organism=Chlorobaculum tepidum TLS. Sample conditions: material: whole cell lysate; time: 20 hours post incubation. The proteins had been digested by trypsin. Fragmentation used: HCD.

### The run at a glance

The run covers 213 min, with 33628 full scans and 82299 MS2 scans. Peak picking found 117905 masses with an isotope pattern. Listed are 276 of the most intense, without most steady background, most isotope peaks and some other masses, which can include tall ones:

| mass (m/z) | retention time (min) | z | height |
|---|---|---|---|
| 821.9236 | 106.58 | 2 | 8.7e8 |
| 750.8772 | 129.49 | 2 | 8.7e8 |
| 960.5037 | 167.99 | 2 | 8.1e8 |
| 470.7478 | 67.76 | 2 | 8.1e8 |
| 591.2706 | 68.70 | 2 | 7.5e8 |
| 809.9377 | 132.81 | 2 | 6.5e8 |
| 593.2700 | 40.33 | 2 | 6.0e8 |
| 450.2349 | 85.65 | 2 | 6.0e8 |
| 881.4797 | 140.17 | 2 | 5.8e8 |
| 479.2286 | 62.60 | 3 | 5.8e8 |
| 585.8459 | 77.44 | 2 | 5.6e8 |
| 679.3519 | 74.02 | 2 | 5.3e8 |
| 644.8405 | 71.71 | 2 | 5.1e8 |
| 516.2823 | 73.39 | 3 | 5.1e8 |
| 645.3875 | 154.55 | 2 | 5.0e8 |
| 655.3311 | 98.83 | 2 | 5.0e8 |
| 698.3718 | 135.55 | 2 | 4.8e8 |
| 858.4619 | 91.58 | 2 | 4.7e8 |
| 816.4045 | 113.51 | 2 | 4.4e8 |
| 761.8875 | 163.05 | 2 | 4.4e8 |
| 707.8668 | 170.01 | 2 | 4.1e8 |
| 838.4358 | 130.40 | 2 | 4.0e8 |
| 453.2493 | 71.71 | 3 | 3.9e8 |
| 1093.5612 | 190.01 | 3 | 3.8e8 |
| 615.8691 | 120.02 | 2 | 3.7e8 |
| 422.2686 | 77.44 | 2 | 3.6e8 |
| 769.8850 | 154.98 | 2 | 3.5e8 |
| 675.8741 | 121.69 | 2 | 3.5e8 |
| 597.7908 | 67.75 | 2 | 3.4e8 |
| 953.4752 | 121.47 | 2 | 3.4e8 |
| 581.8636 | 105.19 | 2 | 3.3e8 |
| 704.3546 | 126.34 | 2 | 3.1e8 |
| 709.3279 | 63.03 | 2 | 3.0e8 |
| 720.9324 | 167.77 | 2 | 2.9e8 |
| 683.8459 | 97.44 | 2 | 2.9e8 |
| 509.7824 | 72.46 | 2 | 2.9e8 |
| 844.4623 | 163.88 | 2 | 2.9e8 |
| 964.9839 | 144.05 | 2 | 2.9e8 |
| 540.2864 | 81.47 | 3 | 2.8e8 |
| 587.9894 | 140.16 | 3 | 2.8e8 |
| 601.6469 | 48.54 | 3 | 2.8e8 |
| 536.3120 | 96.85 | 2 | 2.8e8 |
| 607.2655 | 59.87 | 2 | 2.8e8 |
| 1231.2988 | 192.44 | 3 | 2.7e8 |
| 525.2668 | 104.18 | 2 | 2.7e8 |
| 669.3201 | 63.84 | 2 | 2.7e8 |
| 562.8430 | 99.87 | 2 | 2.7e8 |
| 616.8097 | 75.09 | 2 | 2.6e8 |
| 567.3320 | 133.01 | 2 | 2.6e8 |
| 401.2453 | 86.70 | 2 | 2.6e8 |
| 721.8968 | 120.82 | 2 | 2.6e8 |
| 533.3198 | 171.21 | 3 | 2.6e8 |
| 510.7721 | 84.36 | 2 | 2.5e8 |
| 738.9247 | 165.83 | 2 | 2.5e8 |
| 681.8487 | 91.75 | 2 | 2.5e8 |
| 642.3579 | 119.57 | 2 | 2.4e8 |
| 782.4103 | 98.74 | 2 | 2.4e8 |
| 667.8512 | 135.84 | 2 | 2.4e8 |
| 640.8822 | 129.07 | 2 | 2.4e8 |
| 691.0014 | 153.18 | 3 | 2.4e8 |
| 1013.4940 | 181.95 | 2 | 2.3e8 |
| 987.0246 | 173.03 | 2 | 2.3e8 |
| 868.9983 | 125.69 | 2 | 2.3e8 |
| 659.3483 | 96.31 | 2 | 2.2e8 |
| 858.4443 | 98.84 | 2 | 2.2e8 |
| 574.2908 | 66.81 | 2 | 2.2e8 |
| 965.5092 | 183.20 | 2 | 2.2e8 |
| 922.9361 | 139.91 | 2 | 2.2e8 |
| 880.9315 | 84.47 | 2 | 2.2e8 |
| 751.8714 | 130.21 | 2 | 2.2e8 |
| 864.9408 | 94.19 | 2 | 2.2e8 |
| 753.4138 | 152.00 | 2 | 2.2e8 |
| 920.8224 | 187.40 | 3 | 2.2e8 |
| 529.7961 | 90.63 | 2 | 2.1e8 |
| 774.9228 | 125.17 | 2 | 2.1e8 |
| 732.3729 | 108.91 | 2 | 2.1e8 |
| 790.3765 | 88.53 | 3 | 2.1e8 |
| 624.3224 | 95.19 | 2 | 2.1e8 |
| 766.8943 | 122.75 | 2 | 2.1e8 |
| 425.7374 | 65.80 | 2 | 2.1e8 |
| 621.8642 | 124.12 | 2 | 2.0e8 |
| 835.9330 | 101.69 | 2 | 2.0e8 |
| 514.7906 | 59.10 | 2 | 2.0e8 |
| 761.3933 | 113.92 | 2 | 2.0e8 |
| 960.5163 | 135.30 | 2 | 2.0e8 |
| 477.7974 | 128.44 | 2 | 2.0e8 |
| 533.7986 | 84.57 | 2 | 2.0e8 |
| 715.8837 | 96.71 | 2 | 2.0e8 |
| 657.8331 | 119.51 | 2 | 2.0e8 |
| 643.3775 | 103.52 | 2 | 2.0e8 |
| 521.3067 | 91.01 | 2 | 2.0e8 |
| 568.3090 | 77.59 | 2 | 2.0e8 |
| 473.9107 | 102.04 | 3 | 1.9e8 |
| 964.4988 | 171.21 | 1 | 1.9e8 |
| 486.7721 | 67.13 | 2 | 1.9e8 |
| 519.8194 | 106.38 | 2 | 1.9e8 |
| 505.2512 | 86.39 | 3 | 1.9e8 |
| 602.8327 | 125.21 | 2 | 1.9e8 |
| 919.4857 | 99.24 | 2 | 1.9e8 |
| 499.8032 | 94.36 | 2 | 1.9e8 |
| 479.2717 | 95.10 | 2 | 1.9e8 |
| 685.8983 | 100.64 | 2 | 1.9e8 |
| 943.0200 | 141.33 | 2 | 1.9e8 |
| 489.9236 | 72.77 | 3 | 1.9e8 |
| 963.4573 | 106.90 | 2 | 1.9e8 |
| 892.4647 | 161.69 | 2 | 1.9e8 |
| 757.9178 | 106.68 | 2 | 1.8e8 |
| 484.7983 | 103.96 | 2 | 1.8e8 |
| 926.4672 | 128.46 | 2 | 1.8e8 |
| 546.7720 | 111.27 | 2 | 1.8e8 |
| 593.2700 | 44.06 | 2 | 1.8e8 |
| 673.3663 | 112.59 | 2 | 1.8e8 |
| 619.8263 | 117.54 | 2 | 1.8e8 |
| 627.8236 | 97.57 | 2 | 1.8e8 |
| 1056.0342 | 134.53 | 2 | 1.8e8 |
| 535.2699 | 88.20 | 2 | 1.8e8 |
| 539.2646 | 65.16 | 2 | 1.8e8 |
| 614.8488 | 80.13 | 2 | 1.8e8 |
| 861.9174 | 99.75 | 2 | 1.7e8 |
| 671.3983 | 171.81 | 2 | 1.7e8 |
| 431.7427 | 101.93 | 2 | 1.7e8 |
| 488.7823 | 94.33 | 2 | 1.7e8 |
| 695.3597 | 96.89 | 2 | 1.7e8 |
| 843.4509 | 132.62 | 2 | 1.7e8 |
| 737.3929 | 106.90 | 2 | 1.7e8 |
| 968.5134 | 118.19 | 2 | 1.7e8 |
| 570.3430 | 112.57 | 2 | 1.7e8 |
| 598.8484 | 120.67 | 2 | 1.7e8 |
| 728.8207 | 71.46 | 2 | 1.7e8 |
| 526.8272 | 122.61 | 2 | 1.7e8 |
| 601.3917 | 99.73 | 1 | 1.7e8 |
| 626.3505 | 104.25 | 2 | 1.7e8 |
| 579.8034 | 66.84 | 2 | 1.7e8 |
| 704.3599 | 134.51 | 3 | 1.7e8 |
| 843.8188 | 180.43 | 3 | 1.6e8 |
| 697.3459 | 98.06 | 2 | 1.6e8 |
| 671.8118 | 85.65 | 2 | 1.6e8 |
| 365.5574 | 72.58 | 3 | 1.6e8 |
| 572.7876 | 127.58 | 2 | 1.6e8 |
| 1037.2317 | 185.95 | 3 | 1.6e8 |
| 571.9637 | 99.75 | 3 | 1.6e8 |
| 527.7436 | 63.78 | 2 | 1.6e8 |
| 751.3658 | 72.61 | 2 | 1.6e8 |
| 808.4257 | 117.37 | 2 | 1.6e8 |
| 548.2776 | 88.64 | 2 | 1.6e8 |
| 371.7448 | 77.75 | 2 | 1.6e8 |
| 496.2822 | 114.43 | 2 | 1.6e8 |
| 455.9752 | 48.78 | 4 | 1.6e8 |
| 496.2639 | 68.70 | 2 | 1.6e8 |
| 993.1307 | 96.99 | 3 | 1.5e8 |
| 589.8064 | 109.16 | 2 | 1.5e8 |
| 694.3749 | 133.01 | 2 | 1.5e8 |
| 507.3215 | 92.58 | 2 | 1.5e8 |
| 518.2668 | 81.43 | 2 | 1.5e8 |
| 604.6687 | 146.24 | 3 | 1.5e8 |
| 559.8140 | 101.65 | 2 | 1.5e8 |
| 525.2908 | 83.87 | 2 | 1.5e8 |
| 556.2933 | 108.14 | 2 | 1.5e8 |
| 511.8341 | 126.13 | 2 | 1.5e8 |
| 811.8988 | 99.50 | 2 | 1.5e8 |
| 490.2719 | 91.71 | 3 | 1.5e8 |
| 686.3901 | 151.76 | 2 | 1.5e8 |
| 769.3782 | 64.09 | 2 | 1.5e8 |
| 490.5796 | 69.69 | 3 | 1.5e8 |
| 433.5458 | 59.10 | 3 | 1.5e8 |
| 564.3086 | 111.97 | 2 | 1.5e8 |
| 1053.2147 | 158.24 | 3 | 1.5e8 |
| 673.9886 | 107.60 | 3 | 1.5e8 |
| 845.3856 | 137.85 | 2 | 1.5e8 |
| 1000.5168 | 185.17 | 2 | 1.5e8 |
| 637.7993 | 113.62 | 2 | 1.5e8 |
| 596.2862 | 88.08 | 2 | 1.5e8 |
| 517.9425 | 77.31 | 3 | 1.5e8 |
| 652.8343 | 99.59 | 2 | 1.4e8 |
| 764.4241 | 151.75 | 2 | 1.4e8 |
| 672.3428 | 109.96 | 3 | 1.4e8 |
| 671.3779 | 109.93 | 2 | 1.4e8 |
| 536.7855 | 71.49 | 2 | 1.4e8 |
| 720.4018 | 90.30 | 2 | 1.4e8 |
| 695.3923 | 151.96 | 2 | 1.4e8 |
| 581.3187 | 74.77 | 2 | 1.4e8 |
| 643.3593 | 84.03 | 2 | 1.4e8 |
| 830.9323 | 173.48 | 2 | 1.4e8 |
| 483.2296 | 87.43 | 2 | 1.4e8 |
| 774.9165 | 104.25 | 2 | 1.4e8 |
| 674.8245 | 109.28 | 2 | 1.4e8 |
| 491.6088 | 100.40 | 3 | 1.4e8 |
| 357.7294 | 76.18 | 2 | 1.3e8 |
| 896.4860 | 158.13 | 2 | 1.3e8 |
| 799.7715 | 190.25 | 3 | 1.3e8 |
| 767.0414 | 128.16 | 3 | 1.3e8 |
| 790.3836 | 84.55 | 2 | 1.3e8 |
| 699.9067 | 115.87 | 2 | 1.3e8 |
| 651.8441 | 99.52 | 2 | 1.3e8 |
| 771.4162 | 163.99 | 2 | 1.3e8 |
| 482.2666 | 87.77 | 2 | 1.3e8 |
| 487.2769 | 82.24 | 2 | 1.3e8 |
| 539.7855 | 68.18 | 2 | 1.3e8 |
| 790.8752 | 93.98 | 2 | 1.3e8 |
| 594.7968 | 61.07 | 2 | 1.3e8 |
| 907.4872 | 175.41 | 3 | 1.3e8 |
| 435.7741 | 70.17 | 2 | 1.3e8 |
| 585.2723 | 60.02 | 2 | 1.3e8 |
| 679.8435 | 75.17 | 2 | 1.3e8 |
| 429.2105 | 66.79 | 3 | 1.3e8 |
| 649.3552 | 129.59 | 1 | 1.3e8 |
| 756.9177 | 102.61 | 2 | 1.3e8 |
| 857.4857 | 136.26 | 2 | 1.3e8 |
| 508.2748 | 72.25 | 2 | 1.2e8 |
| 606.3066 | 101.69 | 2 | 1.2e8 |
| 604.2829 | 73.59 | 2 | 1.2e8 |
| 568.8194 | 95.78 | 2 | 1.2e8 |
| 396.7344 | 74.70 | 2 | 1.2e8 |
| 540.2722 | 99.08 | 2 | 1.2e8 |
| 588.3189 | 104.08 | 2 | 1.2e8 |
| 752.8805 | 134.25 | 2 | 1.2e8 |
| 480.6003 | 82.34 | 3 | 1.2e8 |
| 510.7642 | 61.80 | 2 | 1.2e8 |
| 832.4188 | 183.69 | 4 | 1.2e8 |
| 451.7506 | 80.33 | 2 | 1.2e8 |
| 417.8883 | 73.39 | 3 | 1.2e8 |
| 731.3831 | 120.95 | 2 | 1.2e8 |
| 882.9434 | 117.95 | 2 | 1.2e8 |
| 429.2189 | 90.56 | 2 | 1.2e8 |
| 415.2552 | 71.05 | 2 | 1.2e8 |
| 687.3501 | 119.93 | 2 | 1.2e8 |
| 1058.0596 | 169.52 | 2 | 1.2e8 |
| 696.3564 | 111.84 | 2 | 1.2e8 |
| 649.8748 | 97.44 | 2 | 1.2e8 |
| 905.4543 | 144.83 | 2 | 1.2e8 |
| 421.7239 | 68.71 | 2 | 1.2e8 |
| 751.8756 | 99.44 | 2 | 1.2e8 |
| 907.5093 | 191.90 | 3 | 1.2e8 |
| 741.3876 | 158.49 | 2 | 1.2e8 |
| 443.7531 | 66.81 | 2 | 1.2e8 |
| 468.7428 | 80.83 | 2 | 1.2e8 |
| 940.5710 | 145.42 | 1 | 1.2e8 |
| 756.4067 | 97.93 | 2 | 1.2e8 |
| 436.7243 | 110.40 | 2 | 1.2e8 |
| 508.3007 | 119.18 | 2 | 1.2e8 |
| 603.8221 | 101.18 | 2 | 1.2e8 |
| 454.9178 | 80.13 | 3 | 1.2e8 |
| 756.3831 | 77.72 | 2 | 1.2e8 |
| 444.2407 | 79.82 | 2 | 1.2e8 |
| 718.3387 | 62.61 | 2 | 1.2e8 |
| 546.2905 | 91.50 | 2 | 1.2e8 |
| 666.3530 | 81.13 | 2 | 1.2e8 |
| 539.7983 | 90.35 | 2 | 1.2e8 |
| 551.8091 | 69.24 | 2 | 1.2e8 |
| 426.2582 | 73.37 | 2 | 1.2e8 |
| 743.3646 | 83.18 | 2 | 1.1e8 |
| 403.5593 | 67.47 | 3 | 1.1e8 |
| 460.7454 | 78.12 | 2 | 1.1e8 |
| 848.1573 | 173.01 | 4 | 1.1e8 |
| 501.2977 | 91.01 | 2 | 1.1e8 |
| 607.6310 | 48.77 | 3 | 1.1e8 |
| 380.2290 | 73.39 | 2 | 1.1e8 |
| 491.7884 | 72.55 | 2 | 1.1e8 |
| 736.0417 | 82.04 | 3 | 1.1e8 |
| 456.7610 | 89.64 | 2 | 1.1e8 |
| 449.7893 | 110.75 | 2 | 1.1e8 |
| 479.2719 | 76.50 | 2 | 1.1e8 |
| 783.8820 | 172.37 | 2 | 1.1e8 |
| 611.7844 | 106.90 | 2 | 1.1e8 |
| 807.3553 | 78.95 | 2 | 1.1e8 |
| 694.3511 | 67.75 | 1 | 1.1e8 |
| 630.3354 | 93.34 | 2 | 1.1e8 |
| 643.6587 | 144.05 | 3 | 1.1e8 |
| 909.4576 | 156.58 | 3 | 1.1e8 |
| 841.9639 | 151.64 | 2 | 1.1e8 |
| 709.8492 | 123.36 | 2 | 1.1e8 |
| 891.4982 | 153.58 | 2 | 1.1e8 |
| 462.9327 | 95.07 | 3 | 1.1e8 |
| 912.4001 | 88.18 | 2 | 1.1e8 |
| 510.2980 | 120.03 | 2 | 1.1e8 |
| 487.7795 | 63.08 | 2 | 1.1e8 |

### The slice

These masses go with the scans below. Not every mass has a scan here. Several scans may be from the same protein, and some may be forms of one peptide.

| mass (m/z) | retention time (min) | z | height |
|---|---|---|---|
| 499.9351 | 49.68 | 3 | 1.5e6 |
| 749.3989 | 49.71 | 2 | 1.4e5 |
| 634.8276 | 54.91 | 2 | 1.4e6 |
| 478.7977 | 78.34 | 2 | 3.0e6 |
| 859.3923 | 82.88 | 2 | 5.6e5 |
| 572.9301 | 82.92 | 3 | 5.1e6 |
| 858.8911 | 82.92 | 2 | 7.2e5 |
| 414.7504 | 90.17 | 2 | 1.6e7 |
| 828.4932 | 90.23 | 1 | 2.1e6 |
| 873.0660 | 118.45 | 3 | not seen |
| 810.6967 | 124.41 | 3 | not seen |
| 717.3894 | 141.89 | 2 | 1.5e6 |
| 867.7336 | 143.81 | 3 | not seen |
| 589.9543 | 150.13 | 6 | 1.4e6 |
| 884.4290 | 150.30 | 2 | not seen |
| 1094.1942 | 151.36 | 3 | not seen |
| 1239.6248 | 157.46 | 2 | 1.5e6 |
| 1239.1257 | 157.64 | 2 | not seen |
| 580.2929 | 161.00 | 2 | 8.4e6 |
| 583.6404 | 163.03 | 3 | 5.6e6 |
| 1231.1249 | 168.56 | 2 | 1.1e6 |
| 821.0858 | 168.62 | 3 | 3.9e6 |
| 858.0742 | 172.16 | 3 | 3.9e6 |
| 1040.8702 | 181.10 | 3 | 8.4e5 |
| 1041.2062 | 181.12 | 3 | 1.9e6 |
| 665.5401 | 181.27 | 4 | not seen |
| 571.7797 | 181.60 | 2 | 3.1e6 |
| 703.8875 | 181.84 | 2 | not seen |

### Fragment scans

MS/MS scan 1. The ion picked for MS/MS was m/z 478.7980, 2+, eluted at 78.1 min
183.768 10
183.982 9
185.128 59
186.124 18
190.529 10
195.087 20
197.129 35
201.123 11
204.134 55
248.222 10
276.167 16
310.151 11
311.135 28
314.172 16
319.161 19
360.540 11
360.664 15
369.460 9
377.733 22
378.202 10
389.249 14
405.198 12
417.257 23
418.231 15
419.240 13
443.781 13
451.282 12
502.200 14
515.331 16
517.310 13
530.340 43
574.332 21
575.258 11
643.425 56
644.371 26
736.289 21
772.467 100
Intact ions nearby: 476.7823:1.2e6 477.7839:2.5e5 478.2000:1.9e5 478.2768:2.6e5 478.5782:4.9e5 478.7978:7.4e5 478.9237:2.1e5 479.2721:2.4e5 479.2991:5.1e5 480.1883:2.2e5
Possible identities: {"ALELLNRK": "very strong"}
Source protein: Transketolase (tkt, Q8KBB9)
Labelled peaks: y6 772.467, b2 185.128, y5 643.425, y4 530.340, y3 417.257, y6-H2O++ 377.733, b3 314.172

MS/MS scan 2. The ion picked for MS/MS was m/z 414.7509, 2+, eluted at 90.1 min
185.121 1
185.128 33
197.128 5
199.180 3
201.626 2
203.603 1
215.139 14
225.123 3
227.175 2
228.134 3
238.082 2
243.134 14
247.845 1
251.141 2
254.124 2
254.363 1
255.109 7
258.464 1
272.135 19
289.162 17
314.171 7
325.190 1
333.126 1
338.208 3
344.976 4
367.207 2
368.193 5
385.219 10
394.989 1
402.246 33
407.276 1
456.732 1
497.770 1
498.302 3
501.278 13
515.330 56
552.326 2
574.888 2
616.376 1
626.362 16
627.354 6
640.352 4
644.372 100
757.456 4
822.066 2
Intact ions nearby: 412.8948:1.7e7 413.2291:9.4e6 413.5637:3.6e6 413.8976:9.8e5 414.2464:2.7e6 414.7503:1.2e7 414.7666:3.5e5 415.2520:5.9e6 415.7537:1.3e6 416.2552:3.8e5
Compared with scan 1, the neutral mass is about 128.09 Da lighter. The peaks in common include scan 1's b2 and b3. Shifted by that mass: that scan's y3 to 289.162 (y2 here), y4 to 402.246 (y3 here), y5 to 515.330 (y4 here), y6 to 644.372 (y5 here).
Possible identities: {"ALELLNR": "very strong"}
Source protein: Transketolase (tkt, Q8KBB9)
Labelled peaks: y5 644.372, y4 515.330, b2 185.128, y3 402.246, y2-NH3 272.135, y2 289.162, y5-H2O 626.362, LE-CO internal 215.139, LE internal 243.134, y3-NH3 385.219, b3 314.171, y6 757.456, LE-H2O internal 225.123, LL-CO internal 199.180, LN internal 228.134, y4-NH3 498.302, LL internal 227.175

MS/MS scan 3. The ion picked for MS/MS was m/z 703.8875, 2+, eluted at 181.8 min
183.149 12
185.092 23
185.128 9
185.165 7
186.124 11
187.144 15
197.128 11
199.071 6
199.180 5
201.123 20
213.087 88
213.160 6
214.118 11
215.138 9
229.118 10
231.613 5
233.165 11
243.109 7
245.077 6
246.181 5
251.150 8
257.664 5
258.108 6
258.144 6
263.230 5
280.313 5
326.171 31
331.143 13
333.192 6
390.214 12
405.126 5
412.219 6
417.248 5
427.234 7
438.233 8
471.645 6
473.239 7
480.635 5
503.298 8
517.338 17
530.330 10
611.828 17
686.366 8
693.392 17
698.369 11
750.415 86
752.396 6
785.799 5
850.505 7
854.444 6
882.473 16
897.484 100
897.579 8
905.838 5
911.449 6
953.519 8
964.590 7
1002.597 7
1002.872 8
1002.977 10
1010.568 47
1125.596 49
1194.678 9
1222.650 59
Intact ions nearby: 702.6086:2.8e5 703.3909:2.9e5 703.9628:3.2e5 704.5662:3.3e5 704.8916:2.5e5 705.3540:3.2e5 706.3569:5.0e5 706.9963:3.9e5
Possible identities: {"AIPDIFGYLLER": "very strong"}
Source protein: NadR/Ttd14 AAA domain-containing protein (CT0928, Q8KDW6)
Labelled peaks: y7 897.484, PD internal 213.087, y6 750.415, y10 1222.650, y9 1125.596, y8 1010.568, IPD internal 326.171, PD-CO internal 185.092, DI-CO internal 201.123, y10++ 611.828, y5 693.392, y4 530.330, DI internal 229.118, b2 185.128, PDIF internal 473.239, y3 417.248

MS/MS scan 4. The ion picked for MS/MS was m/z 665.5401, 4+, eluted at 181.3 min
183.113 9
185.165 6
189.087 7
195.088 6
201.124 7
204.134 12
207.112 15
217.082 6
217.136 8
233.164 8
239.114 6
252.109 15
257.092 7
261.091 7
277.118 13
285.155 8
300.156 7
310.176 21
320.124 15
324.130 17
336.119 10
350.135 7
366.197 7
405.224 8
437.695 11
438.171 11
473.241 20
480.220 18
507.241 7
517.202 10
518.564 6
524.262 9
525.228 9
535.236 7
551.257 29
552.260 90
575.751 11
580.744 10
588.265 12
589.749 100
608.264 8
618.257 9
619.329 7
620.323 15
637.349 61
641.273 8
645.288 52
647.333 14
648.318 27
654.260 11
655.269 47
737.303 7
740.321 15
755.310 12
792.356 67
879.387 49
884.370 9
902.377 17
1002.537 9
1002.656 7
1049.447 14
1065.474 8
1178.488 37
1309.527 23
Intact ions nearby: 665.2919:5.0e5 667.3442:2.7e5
Possible identities: {"DTYHHTFFEMLGNWSFGDYYK picked at isotope +1": "strong"}
Source protein: Alanine--tRNA ligase (alaS, Q8KG04)
Labelled peaks: b9++ 589.749, y6 792.356, y5 645.288, y7 879.387, b10++ 655.269, b9 1178.488, b10 1309.527, y2 310.176, y3 473.241, b7 902.377, b12++ 740.321, FGD internal 320.124, b8 1049.447, FE internal 277.118, b6 755.310, y4 588.265, b5 654.260, b4 517.202, b9-H2O++ 580.744, GDY internal 336.119, b7-H2O 884.370, b8++ 525.228, y8 1065.474, LGN internal 285.155, b6-H2O 737.303, a2 189.087, EM internal 261.091, b2 217.082, HT internal 239.114

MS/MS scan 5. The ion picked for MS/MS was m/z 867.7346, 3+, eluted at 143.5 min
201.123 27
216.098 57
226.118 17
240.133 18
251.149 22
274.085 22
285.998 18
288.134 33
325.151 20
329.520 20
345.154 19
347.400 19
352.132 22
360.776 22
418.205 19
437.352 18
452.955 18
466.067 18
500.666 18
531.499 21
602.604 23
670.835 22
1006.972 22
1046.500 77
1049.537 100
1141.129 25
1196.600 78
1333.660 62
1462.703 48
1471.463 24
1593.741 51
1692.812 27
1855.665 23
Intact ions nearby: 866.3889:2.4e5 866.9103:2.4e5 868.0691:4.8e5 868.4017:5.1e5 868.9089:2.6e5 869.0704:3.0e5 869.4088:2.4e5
Possible identities: {"FGM[+15.9949]SAPSSQVMEHFGFTAENIAAR": "strong"}
Source protein: Transketolase (tkt, Q8KBB9)
Labelled peaks: y10 1049.537, y11 1196.600, y19++ 1046.500, y12 1333.660, SQ internal 216.098, y14 1593.741, y13 1462.703, b3-CH4SO 288.134, y15 1692.812, b3 352.132

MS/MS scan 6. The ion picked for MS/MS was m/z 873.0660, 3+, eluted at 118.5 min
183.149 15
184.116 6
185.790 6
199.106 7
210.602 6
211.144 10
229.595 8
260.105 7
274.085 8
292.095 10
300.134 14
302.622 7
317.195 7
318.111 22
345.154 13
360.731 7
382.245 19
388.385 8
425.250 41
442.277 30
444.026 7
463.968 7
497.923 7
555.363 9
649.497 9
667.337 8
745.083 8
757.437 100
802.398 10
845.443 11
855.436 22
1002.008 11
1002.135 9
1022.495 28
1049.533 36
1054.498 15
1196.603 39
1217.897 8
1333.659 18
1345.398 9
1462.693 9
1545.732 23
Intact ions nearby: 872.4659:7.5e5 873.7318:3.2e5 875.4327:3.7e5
Against scan 5, the neutral mass is about 15.99 Da heavier. Recurring here: that scan's y10, y11, y12 and y13. Moved by the same mass, divided by the ion's charge: scan 5's y19++ to 1054.498.
Possible identities: {"FGM[+15.9949]SAPSSQVM[+15.9949]EHFGFTAENIAAR": "strong"}
Source protein: Transketolase (tkt, Q8KBB9)
Labelled peaks: y11 1196.603, y10 1049.533, y19-CH4SO++ 1022.495, y14-CH4SO 1545.732, y12 1333.659, y19++ 1054.498, y8 845.443, GM[+15.9949]S internal 292.095, y13 1462.693, GM[+15.9949]S-H2O internal 274.085, y12++ 667.337, y3 317.195

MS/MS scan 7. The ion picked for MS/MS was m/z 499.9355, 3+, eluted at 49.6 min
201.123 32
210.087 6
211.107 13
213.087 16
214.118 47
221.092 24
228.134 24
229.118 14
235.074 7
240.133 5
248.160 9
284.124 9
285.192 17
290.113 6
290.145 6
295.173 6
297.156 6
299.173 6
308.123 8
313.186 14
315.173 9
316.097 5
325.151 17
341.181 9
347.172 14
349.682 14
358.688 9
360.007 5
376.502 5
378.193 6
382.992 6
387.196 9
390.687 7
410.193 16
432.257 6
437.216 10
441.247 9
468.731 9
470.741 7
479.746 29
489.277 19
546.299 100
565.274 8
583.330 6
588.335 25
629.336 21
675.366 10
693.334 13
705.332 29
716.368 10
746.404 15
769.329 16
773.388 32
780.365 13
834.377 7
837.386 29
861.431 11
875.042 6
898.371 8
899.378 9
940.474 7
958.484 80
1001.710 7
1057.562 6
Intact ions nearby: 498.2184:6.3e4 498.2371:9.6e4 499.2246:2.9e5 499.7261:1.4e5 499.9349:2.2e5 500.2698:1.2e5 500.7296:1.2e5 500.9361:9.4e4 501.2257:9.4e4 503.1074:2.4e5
Possible identities: {"VQAAAVPDASPDKTK": "very strong"}
Source protein: Uncharacterized protein (CT1429, Q8KCJ2)
Labelled peaks: y9 958.484, AAA internal 214.118, y9++ 479.746, y5 588.335, b2 228.134, y7 746.404, AAAV internal 313.186, b2-NH3 211.107, y8 861.431, y6 675.366, PDA internal 284.124, b5 441.247, PDK internal 341.181, y2 248.160, y9-H2O 940.474, y9-H2O++ 470.741, b3 299.173

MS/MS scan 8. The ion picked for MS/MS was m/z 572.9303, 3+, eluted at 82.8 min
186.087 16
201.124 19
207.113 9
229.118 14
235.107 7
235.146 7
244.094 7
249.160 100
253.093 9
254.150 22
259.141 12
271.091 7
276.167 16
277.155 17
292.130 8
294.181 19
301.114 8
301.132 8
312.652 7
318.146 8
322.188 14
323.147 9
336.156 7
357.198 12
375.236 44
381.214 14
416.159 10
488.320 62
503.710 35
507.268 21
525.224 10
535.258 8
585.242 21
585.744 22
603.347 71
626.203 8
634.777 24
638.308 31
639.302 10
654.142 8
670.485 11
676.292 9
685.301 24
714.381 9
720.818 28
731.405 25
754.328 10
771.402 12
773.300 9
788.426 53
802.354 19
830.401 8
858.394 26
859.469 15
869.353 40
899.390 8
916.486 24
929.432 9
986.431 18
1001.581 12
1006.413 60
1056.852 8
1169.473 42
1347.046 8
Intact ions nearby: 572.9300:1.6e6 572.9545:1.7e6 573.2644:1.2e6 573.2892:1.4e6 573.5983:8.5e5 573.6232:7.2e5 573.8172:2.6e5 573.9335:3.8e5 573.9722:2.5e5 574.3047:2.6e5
Possible identities: {"LYATVYHDDEESFK": "very strong"}
Source protein: Alanine--tRNA ligase (alaS, Q8KG04)
Labelled peaks: a2 249.160, y8 1006.413, y9 1169.473, y7 869.353, y8++ 503.710, y12++ 720.818, y11++ 685.301, y10++ 634.777, y9++ isotope 585.744, y9++ 585.242, y2 294.181, y13++ 802.354, b2 277.155, y3 381.214, y5 639.302, y6 754.328, YHD internal 416.159, y11-H2O++ 676.292, YAT-H2O internal 318.146, YAT internal 336.156
Further peaks fit a co-eluting peptide: IAHNAMYGAGQDIVTR (3+), giving y2 276.167, b3 322.188, y3 375.236, y4 488.320, b5 507.268, y5 603.347, b6 638.308, y6 731.405, y7 788.426, b8 858.394, y8 859.469, y9 916.486, b9 929.432

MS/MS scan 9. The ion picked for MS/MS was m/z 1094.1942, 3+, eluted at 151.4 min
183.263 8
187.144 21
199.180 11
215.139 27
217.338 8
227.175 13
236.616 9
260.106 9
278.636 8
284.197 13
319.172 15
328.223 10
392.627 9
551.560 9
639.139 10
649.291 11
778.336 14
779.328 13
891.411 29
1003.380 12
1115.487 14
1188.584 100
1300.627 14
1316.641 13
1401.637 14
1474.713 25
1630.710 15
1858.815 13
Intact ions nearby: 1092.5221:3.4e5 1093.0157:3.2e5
Possible identities: none found

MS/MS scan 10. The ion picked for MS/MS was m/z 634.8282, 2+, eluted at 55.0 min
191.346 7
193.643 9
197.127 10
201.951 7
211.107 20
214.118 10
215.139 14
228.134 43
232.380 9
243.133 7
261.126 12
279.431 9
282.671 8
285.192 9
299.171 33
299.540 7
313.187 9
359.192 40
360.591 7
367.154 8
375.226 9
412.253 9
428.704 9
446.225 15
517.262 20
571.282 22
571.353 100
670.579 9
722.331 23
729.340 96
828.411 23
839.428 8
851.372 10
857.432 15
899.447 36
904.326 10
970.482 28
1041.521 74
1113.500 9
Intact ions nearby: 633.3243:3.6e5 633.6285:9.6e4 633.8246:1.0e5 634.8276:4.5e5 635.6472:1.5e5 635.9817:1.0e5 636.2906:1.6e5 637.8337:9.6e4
Against scan 7, the neutral mass is about 229.14 Da lighter. The peaks in common include scan 7's b2 and b3. Shifted by that mass: that scan's y5 to 359.192 (y3 here), y6 to 446.225 (y4 here), y7 to 517.262 (y5 here), y9 to 729.340 (y7 here).
Possible identities: {"VQAAAVPDASPDK": "very strong"}
Source protein: Uncharacterized protein (CT1429, Q8KCJ2)
Labelled peaks: y7 729.340, y11 1041.521, b2 228.134, y3 359.192, y9 899.447, b3 299.171, y10 970.482, y8 828.411, y5 517.262, b2-NH3 211.107, y4 446.225, VP internal 197.127, AAA internal 214.118, AAAV internal 313.187

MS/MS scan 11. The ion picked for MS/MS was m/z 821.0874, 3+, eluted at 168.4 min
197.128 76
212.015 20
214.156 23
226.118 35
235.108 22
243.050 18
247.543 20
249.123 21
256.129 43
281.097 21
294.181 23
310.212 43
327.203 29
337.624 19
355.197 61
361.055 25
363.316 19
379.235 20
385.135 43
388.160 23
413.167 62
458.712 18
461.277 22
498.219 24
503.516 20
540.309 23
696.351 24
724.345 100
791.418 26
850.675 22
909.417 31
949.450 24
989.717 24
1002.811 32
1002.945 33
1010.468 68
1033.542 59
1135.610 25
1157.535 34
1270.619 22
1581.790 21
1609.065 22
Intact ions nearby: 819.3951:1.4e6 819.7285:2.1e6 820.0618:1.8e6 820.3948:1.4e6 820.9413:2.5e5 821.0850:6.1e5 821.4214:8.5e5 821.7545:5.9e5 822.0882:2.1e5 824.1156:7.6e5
Possible identities: {"SAPVIPAEDPTLLFTNAGMNQFK": "strong"}
Source protein: Alanine--tRNA ligase (alaS, Q8KG04)
Labelled peaks: y6 724.345, y9 1010.468, PAED internal 413.167, b4 355.197, PVI internal 310.212, b3 256.129, y10 1157.535, y8 909.417, a4 327.203, y14++ 791.418, y2 294.181, y11 1270.619, y14 1581.790

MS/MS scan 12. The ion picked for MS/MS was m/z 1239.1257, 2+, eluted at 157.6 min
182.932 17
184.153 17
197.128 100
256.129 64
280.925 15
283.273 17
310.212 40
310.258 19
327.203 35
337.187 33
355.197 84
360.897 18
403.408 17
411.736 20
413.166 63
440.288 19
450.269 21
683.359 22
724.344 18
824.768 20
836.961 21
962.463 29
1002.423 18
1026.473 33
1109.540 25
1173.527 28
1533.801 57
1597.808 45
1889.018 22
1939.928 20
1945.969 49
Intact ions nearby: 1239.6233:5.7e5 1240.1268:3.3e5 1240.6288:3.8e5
Compared with scan 11, this peptide measures about 16.00 Da heavier. The peaks in common include that scan's b3 and b4. Moved by the same mass: scan 11's y9 to 1026.473, y10 to 1173.527, y14 to 1597.808.
Possible identities: {"SAPVIPAEDPTLLFTNAGM[+15.9949]NQFK": "weak"}
Source protein: Alanine--tRNA ligase (alaS, Q8KG04), if the peptide is right
Labelled peaks: b4 355.197, b3 256.129, PAED internal 413.166, y14-CH4SO 1533.801, y18-CH4SO 1945.969, y14 1597.808, PVI internal 310.212, a4 327.203, b4-H2O 337.187, y9 1026.473, y9-CH4SO 962.463, y10 1173.527, y10-CH4SO 1109.540, b5-H2O 450.269

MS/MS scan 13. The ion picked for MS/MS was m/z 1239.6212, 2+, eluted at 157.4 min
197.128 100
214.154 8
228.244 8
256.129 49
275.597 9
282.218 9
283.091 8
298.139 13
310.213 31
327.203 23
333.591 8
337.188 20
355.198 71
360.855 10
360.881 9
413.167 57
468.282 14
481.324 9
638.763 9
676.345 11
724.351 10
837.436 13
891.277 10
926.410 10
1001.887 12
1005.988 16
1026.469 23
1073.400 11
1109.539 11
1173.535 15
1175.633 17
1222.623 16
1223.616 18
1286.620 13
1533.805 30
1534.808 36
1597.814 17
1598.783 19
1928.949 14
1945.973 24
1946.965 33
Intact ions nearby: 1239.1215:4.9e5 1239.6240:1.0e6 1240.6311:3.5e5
Possible identities: {"SAPVIPAEDPTLLFTNAGM[+15.9949]NQFK picked at isotope +1": "strong"}
Source protein: Alanine--tRNA ligase (alaS, Q8KG04)
Labelled peaks: b4 355.198, PAED internal 413.167, b3 256.129, b15-H2O 1534.808, y18-CH4SO isotope 1946.965, PVI internal 310.213, y14-CH4SO 1533.805, y18-CH4SO 1945.973, a4 327.203, y9 1026.469, b4-H2O 337.188, y11-CH4SO isotope 1223.616, y14 1597.814, y11-CH4SO 1222.623, y10 1173.535, b5 468.282, y11 1286.620, PAE internal 298.139, y10-CH4SO 1109.539, y6-CH4SO 676.345

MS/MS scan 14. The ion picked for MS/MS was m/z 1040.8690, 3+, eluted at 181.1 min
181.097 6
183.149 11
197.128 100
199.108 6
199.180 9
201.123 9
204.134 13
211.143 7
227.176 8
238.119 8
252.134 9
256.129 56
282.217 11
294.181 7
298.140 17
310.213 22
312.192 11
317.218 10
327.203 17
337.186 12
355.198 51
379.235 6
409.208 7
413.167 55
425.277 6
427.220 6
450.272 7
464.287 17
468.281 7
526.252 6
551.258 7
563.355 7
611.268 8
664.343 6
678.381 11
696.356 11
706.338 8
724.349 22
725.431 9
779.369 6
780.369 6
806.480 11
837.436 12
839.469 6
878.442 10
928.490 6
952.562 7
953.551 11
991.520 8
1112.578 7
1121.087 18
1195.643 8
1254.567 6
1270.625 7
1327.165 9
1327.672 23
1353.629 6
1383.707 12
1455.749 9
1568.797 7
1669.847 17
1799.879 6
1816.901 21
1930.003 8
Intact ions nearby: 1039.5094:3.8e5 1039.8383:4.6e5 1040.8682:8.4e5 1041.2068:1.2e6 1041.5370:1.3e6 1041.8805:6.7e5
Compared with scan 11, this peptide measures about 659.34 Da heavier. Shared peaks include scan 11's b3 and b4. Shifted by that mass, divided by the ion's charge: that scan's y6 to 1383.707 (y12 here), y9 to 1669.847 (y15 here), y10 to 1816.901 (y16 here), y11 to 1930.003 (y17 here), y14++ to 1121.087 (y20++ here).
Possible identities: {"SAPVIPAEDPTLLFTNAGMNQFKDVFLGK": "very strong"}
Source protein: Alanine--tRNA ligase (alaS, Q8KG04)
Labelled peaks: PV internal 197.128, b3 256.129, PAED internal 413.167, b4 355.198, y24++ isotope 1327.672, PVI internal 310.213, y16 1816.901, y20++ 1121.087, y4 464.287, a4 327.203, PAE internal 298.140, y15 1669.847, y2 204.134, b4-H2O 337.186, y12 1383.707, IP-CO internal 183.149, y8 953.551, y6 678.381, y7 806.480, PTL internal 312.192, y3 317.218, y24++ 1327.165, LL-CO internal 199.180, PAEDPT internal 611.268, y10 1195.643, y17 1930.003, b3-H2O 238.119, LL internal 227.176, b5-H2O 450.272, b5 468.281, IP internal 211.143, y20-NH3++ 1112.578, y5 563.355, PTL-H2O internal 294.181, y14 1568.797, b24-H2O++ 1270.625, PT internal 199.108, DPTL internal 427.220, y16-NH3 1799.879, PTLL internal 425.277, PT-H2O internal 181.097

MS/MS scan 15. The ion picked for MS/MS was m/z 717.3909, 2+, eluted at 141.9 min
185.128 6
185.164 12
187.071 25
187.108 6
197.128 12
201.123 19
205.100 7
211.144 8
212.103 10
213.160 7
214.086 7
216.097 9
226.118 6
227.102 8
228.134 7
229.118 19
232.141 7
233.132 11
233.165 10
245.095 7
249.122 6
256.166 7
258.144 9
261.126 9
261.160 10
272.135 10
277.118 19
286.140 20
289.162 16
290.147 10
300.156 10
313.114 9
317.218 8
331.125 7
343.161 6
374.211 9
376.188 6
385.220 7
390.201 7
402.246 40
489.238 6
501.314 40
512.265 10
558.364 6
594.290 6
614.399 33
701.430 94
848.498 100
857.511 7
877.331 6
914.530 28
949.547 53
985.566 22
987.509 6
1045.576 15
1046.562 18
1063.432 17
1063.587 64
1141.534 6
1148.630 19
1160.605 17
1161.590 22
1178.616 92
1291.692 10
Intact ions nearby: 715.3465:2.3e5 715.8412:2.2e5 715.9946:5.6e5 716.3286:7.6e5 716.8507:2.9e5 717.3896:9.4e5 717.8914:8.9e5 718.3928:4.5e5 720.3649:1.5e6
Possible identities: {"AALDNTFSLVLNR": "very strong"}
Source protein: Copper-sensing transcriptional repressor CsoR (CT2050, Q8KAV1)
Labelled peaks: y7 848.498, y6 701.430, y10 1178.616, y9 1063.587, y8 949.547, y4 501.314, y3 402.246, y5 614.399, y10-NH3 1161.590, LD internal 229.118, SL internal 201.123, y9-NH3 1046.562, y10-H2O 1160.605, y2 289.162, y9-H2O 1045.576, LV-CO internal 185.164, ALD internal 300.156, y11 1291.692, y2-NH3 272.135, NT internal 216.097, DNT-H2O internal 313.114, b3 256.166, LV internal 213.160, DNT internal 331.125, LN internal 228.134, y3-NH3 385.220, AL internal 185.128, LDN internal 343.161, TF internal 249.122

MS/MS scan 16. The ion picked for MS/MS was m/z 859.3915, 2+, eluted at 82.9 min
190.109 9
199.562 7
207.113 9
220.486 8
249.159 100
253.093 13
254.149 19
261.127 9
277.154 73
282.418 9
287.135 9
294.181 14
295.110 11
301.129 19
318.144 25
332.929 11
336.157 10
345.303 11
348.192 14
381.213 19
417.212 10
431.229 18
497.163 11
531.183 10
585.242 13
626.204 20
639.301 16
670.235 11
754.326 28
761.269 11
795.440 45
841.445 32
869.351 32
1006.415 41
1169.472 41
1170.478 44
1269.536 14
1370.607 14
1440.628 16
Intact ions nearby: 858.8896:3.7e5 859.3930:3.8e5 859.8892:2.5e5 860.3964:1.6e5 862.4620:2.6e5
Possible identities: {"LYATVYHDDEESFK picked at isotope +1": "very strong"}
Source protein: Alanine--tRNA ligase (alaS, Q8KG04)
Labelled peaks: a2 249.159, b2 277.154, y9 isotope 1170.478, y8 1006.415, y9 1169.472, y7 869.351, y6 754.326, YAT-H2O internal 318.144, YH internal 301.129, y3 381.213, b4-H2O 431.229, y12 1440.628, y5 639.301, y2 294.181, b3 348.192, y9++ 585.242, HD internal 253.093, HDDE internal 497.163, YAT internal 336.157, YHDD internal 531.183

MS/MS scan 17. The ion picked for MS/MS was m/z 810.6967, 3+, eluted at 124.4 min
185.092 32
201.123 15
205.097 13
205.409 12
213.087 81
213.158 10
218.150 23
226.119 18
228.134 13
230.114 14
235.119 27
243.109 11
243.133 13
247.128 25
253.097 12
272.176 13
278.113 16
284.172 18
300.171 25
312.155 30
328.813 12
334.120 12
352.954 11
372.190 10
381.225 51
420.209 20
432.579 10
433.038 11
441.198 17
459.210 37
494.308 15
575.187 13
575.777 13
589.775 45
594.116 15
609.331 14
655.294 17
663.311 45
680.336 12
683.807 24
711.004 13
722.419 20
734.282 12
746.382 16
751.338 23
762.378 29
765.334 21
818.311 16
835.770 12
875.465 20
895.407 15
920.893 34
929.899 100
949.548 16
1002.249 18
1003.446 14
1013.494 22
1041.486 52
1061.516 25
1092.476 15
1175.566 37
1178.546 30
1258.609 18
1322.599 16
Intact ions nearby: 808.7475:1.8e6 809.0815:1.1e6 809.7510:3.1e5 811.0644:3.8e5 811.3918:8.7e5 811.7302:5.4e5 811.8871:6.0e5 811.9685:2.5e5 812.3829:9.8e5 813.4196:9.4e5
Possible identities: {"EREPEGETIHMGYVDDIPDVE": "strong"}
Source protein: Uncharacterized protein (CT1429, Q8KCJ2)
Labelled peaks: b16++ 929.899, b9 1041.486, b10++ 589.775, y4 459.210, b16-H2O++ 920.893, b10 1178.546, PDV internal 312.155, y2 247.128, b12++ 683.807, a9 1013.494, b13++ 765.334, b11++ 655.294, y4-H2O 441.198, b19++ 1092.476, y16++ 895.407
Further peaks fit a co-eluting peptide: IWM[+15.9949]NGELVGWSDAK (2+), giving y2 218.150, b2 300.171, y4 420.209, y6 663.311, y7 762.378, y8 875.465, y11 1175.566, y12 1322.599

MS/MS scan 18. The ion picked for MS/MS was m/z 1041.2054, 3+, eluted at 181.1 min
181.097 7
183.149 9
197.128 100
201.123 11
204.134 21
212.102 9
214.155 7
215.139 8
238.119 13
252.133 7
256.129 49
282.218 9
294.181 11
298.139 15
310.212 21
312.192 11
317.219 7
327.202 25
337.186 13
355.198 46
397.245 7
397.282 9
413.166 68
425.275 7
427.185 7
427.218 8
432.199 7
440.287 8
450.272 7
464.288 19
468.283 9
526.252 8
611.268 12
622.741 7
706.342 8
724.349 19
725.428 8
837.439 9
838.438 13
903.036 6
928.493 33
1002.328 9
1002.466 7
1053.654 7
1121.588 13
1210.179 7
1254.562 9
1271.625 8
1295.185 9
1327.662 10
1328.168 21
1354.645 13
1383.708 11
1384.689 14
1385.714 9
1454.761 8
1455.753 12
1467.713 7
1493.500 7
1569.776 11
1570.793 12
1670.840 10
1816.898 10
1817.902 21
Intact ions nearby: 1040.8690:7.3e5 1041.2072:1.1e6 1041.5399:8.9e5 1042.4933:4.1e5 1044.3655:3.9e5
Possible identities: {"SAPVIPAEDPTLLFTN[+0.9840]AGMNQFKDVFLGK": "weak", "SAPVIPAEDPTLLFTNAGMN[+0.9840]QFKDVFLGK": "very weak", "SAPVIPAEDPTLLFTNAGMNQ[+0.9840]FKDVFLGK": "very weak"}
Too few site-determining ions to place the modification firmly.
Source protein: Alanine--tRNA ligase (alaS, Q8KG04)
Labelled peaks, taking the likeliest candidate: PAED internal 413.166, b3 256.129, b4 355.198, a4 327.202, y16 1817.902, y2 204.134, y24++ isotope 1328.168, PVI internal 310.212, y4 464.288, PAE internal 298.139, b3-H2O 238.119, y20++ 1121.588, b4-H2O 337.186, y13 isotope 1455.753, y14 isotope 1570.793, PAEDPT internal 611.268, PTL internal 312.192, y14 1569.776, PTL-H2O internal 294.181, y12 1383.708, y24++ 1327.662, y15 1670.840, b5 468.283, y13 1454.761, a5 440.287, DPTL internal 427.218, b24-NH3++ 1271.625, b5-H2O 450.272, PTLL internal 425.275, y3 317.219

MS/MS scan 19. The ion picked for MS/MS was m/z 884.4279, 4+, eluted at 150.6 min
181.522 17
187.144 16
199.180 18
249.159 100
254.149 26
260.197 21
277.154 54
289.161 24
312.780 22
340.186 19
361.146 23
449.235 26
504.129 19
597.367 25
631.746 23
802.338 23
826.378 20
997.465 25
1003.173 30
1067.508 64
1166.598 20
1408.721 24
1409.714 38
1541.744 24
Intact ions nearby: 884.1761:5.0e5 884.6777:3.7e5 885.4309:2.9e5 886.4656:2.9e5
Possible identities: {"LYATVYHDDEESFKLWQSETDIEHSHILK picked at isotope +1": "weak"}
Source protein: Alanine--tRNA ligase (alaS, Q8KG04), if the peptide is right
Labelled peaks: a2 249.159, b2 277.154, y12 isotope 1409.714, b4 449.235, y5 597.367, y12 1408.721, y2 260.197, y3++ 187.144

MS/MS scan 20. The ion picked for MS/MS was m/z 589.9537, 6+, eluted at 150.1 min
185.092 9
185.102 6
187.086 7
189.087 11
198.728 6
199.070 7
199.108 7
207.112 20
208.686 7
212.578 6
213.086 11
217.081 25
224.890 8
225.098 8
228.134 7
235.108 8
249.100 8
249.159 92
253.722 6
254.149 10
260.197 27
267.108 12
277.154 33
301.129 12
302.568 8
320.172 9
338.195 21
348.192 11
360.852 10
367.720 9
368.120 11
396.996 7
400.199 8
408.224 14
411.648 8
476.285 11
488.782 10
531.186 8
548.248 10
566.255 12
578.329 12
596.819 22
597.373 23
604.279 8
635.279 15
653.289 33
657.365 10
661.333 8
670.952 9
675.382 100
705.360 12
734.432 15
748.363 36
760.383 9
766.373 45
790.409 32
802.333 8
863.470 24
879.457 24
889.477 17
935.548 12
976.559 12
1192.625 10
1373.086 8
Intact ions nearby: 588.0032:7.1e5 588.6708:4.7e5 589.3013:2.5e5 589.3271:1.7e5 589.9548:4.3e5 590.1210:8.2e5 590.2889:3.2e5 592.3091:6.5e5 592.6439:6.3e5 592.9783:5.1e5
Possible identities: {"LYATVYHDDEESFKLWQSETDIEHSHILK picked at isotope +1": "strong"}
Source protein: Alanine--tRNA ligase (alaS, Q8KG04)
Labelled peaks: a2 249.159, b2 277.154, y2 260.197, y7 863.470, y5 597.373, y10++ 596.819, y6 734.432, y8 976.559, b3 348.192, HDD internal 368.120, SFKL internal 476.285, y10 1192.625, y8++ 488.782, y6++ 367.720, YHDD internal 531.186, VYH internal 400.199, y11++ 661.333

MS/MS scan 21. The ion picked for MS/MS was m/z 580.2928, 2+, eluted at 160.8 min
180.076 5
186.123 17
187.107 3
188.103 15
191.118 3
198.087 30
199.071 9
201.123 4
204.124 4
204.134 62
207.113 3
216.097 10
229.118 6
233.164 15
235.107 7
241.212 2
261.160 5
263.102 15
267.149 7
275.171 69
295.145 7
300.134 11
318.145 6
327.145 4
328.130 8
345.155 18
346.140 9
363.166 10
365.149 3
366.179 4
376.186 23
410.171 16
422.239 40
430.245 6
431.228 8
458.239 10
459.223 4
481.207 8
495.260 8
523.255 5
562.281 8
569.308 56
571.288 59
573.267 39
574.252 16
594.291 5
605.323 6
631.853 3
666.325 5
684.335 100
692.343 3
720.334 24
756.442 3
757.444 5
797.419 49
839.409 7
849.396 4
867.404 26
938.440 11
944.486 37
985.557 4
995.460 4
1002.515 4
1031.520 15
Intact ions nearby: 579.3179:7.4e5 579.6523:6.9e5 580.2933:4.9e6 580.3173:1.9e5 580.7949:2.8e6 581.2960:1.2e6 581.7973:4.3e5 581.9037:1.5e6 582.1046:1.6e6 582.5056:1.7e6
Possible identities: {"QSFLDFFAGK": "very strong"}
Source protein: Alanine--tRNA ligase (alaS, Q8KG04)
Labelled peaks: y6 684.335, y3 275.171, y2 204.134, precursor-H2O++ 571.288, y5 569.308, y7 797.419, y4 422.239, b5-H2O 573.267, y8 944.486, b2-H2O 198.087, b7-H2O 867.404, b6-H2O 720.334, FLD internal 376.186, b3-H2O 345.155, y2-H2O 186.123, DFF internal 410.171, b5-NH3 574.252, DF internal 263.102, a2 188.103, FL-CO internal 233.164, y9 1031.520, b8-H2O 938.440, b2 216.097, b4-H2O 458.239, b3 363.166, b3-NH3 346.140, b2-NH3 199.071, DFFA internal 481.207, FF-CO internal 267.149, SF internal 235.107, FF internal 295.145, LD internal 229.118, FL internal 261.160, y6-H2O 666.325, FLDF internal 523.255, b4-NH3 459.223, FFA internal 366.179, b9-H2O 995.460, LD-CO internal 201.123, SF-CO internal 207.113, y2-NH3 187.107

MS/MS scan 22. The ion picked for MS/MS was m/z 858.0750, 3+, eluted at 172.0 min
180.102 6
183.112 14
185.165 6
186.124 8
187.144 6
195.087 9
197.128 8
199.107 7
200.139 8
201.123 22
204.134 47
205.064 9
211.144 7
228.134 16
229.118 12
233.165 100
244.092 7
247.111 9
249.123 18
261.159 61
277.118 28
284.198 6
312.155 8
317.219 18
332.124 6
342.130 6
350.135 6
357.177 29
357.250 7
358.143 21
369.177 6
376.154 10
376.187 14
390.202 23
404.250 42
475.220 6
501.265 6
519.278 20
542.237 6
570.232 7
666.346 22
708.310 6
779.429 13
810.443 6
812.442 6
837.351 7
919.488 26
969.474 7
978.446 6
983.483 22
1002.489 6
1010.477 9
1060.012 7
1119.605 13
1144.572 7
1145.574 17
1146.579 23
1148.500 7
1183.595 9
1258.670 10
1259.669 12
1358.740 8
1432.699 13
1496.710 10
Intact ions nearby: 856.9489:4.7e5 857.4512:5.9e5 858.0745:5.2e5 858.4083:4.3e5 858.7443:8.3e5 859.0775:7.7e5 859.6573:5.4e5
Possible identities: not identified

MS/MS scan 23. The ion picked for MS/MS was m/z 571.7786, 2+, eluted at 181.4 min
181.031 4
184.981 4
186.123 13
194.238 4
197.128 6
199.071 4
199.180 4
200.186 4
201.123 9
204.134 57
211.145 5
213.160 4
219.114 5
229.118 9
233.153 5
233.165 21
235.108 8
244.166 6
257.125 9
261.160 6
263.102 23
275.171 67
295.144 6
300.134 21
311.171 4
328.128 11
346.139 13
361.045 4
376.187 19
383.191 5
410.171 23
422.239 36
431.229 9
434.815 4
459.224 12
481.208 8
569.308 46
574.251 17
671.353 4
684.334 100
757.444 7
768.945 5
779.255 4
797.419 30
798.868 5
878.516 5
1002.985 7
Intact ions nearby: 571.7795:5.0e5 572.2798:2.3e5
Against scan 21, this peptide measures about 17.03 Da lighter. Shared peaks include scan 21's y2, y3, y4, y5, y6 and y7. Shifted by that mass: that scan's b2 to 199.071, b3 to 346.139.
Possible identities: {"[-17.0265]-QSFLDFFAGK": "very strong"}
Source protein: Alanine--tRNA ligase (alaS, Q8KG04)
Labelled peaks: y6 684.334, y3 275.171, y2 204.134, y5 569.308, y4 422.239, y7 797.419, DFF internal 410.171, DF internal 263.102, FL-CO internal 233.165, FLD internal 376.187, b5 574.251, y2-H2O 186.123, b3 346.139, b4 459.224, b3-H2O 328.128, LD-CO internal 201.123, a4 431.229, LD internal 229.118, SF internal 235.108, DFFA internal 481.208, FL internal 261.160, FF internal 295.144, FA internal 219.114, b2 199.071

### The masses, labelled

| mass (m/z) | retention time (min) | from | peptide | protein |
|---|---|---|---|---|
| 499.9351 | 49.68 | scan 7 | VQAAAVPDASPDKTK | Uncharacterized protein (Q8KCJ2) |
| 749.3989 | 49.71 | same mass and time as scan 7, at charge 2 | VQAAAVPDASPDKTK | Uncharacterized protein (Q8KCJ2) |
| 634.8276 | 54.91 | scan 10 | VQAAAVPDASPDK | Uncharacterized protein (Q8KCJ2) |
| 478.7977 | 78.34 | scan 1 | ALELLNRK | tkt |
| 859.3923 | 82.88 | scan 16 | LYATVYHDDEESFK picked at isotope +1 | alaS |
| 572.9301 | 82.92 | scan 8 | LYATVYHDDEESFK | alaS |
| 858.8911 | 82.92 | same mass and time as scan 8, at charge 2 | LYATVYHDDEESFK | alaS |
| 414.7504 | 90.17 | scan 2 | ALELLNR | tkt |
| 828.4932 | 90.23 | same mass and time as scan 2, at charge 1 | ALELLNR | tkt |
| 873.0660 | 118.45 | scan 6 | FGM[+15.9949]SAPSSQVM[+15.9949]EHFGFTAENIAAR | tkt |
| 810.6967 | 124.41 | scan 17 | EREPEGETIHMGYVDDIPDVE | Uncharacterized protein (Q8KCJ2) |
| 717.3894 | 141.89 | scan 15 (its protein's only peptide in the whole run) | AALDNTFSLVLNR | Copper-sensing transcriptional repressor CsoR (Q8KAV1) (rests on one peptide) |
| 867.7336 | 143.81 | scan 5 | FGM[+15.9949]SAPSSQVMEHFGFTAENIAAR | tkt |
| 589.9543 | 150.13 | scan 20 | LYATVYHDDEESFKLWQSETDIEHSHILK picked at isotope +1 | alaS |
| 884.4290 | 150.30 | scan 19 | LYATVYHDDEESFKLWQSETDIEHSHILK picked at isotope +1 (uncertain) | alaS, if the peptide is right |
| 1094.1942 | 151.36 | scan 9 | unknown | - |
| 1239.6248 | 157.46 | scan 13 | SAPVIPAEDPTLLFTNAGM[+15.9949]NQFK picked at isotope +1 | alaS |
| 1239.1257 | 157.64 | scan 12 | SAPVIPAEDPTLLFTNAGM[+15.9949]NQFK (uncertain) | alaS, if the peptide is right |
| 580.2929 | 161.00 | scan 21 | QSFLDFFAGK | alaS |
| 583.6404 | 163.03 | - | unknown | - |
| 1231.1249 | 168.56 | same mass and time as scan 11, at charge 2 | SAPVIPAEDPTLLFTNAGMNQFK | alaS |
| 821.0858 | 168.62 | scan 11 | SAPVIPAEDPTLLFTNAGMNQFK | alaS |
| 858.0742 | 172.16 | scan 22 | unknown | - |
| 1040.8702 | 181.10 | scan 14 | SAPVIPAEDPTLLFTNAGMNQFKDVFLGK | alaS |
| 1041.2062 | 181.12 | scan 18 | SAPVIPAEDPTLLFTN[+0.9840]AGMNQFKDVFLGK (site uncertain) | alaS |
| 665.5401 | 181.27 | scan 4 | DTYHHTFFEMLGNWSFGDYYK picked at isotope +1 | alaS |
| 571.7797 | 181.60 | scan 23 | [-17.0265]-QSFLDFFAGK | alaS |
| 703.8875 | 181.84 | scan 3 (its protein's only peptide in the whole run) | AIPDIFGYLLER | NadR/Ttd14 AAA domain-containing protein (Q8KDW6) (rests on one peptide) |

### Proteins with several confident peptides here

- Scans 1, 2, 5 and 6: 3 peptides of Transketolase (tkt, Q8KBB9). These scans cover residues 657-688 of its 688 residues.
- Scans 4, 8, 11, 13, 14, 16, 18, 20, 21 and 23: 6 peptides of Alanine--tRNA ligase (alaS, Q8KG04). These scans cover residues 8-17, 24-52, 82-102 and 124-152 of its 885 residues. Scans 12 and 19 may belong here too.
- Scans 7, 10 and 17: 3 peptides of Uncharacterized protein (CT1429, Q8KCJ2). These scans cover residues 134-169 of its 169 residues.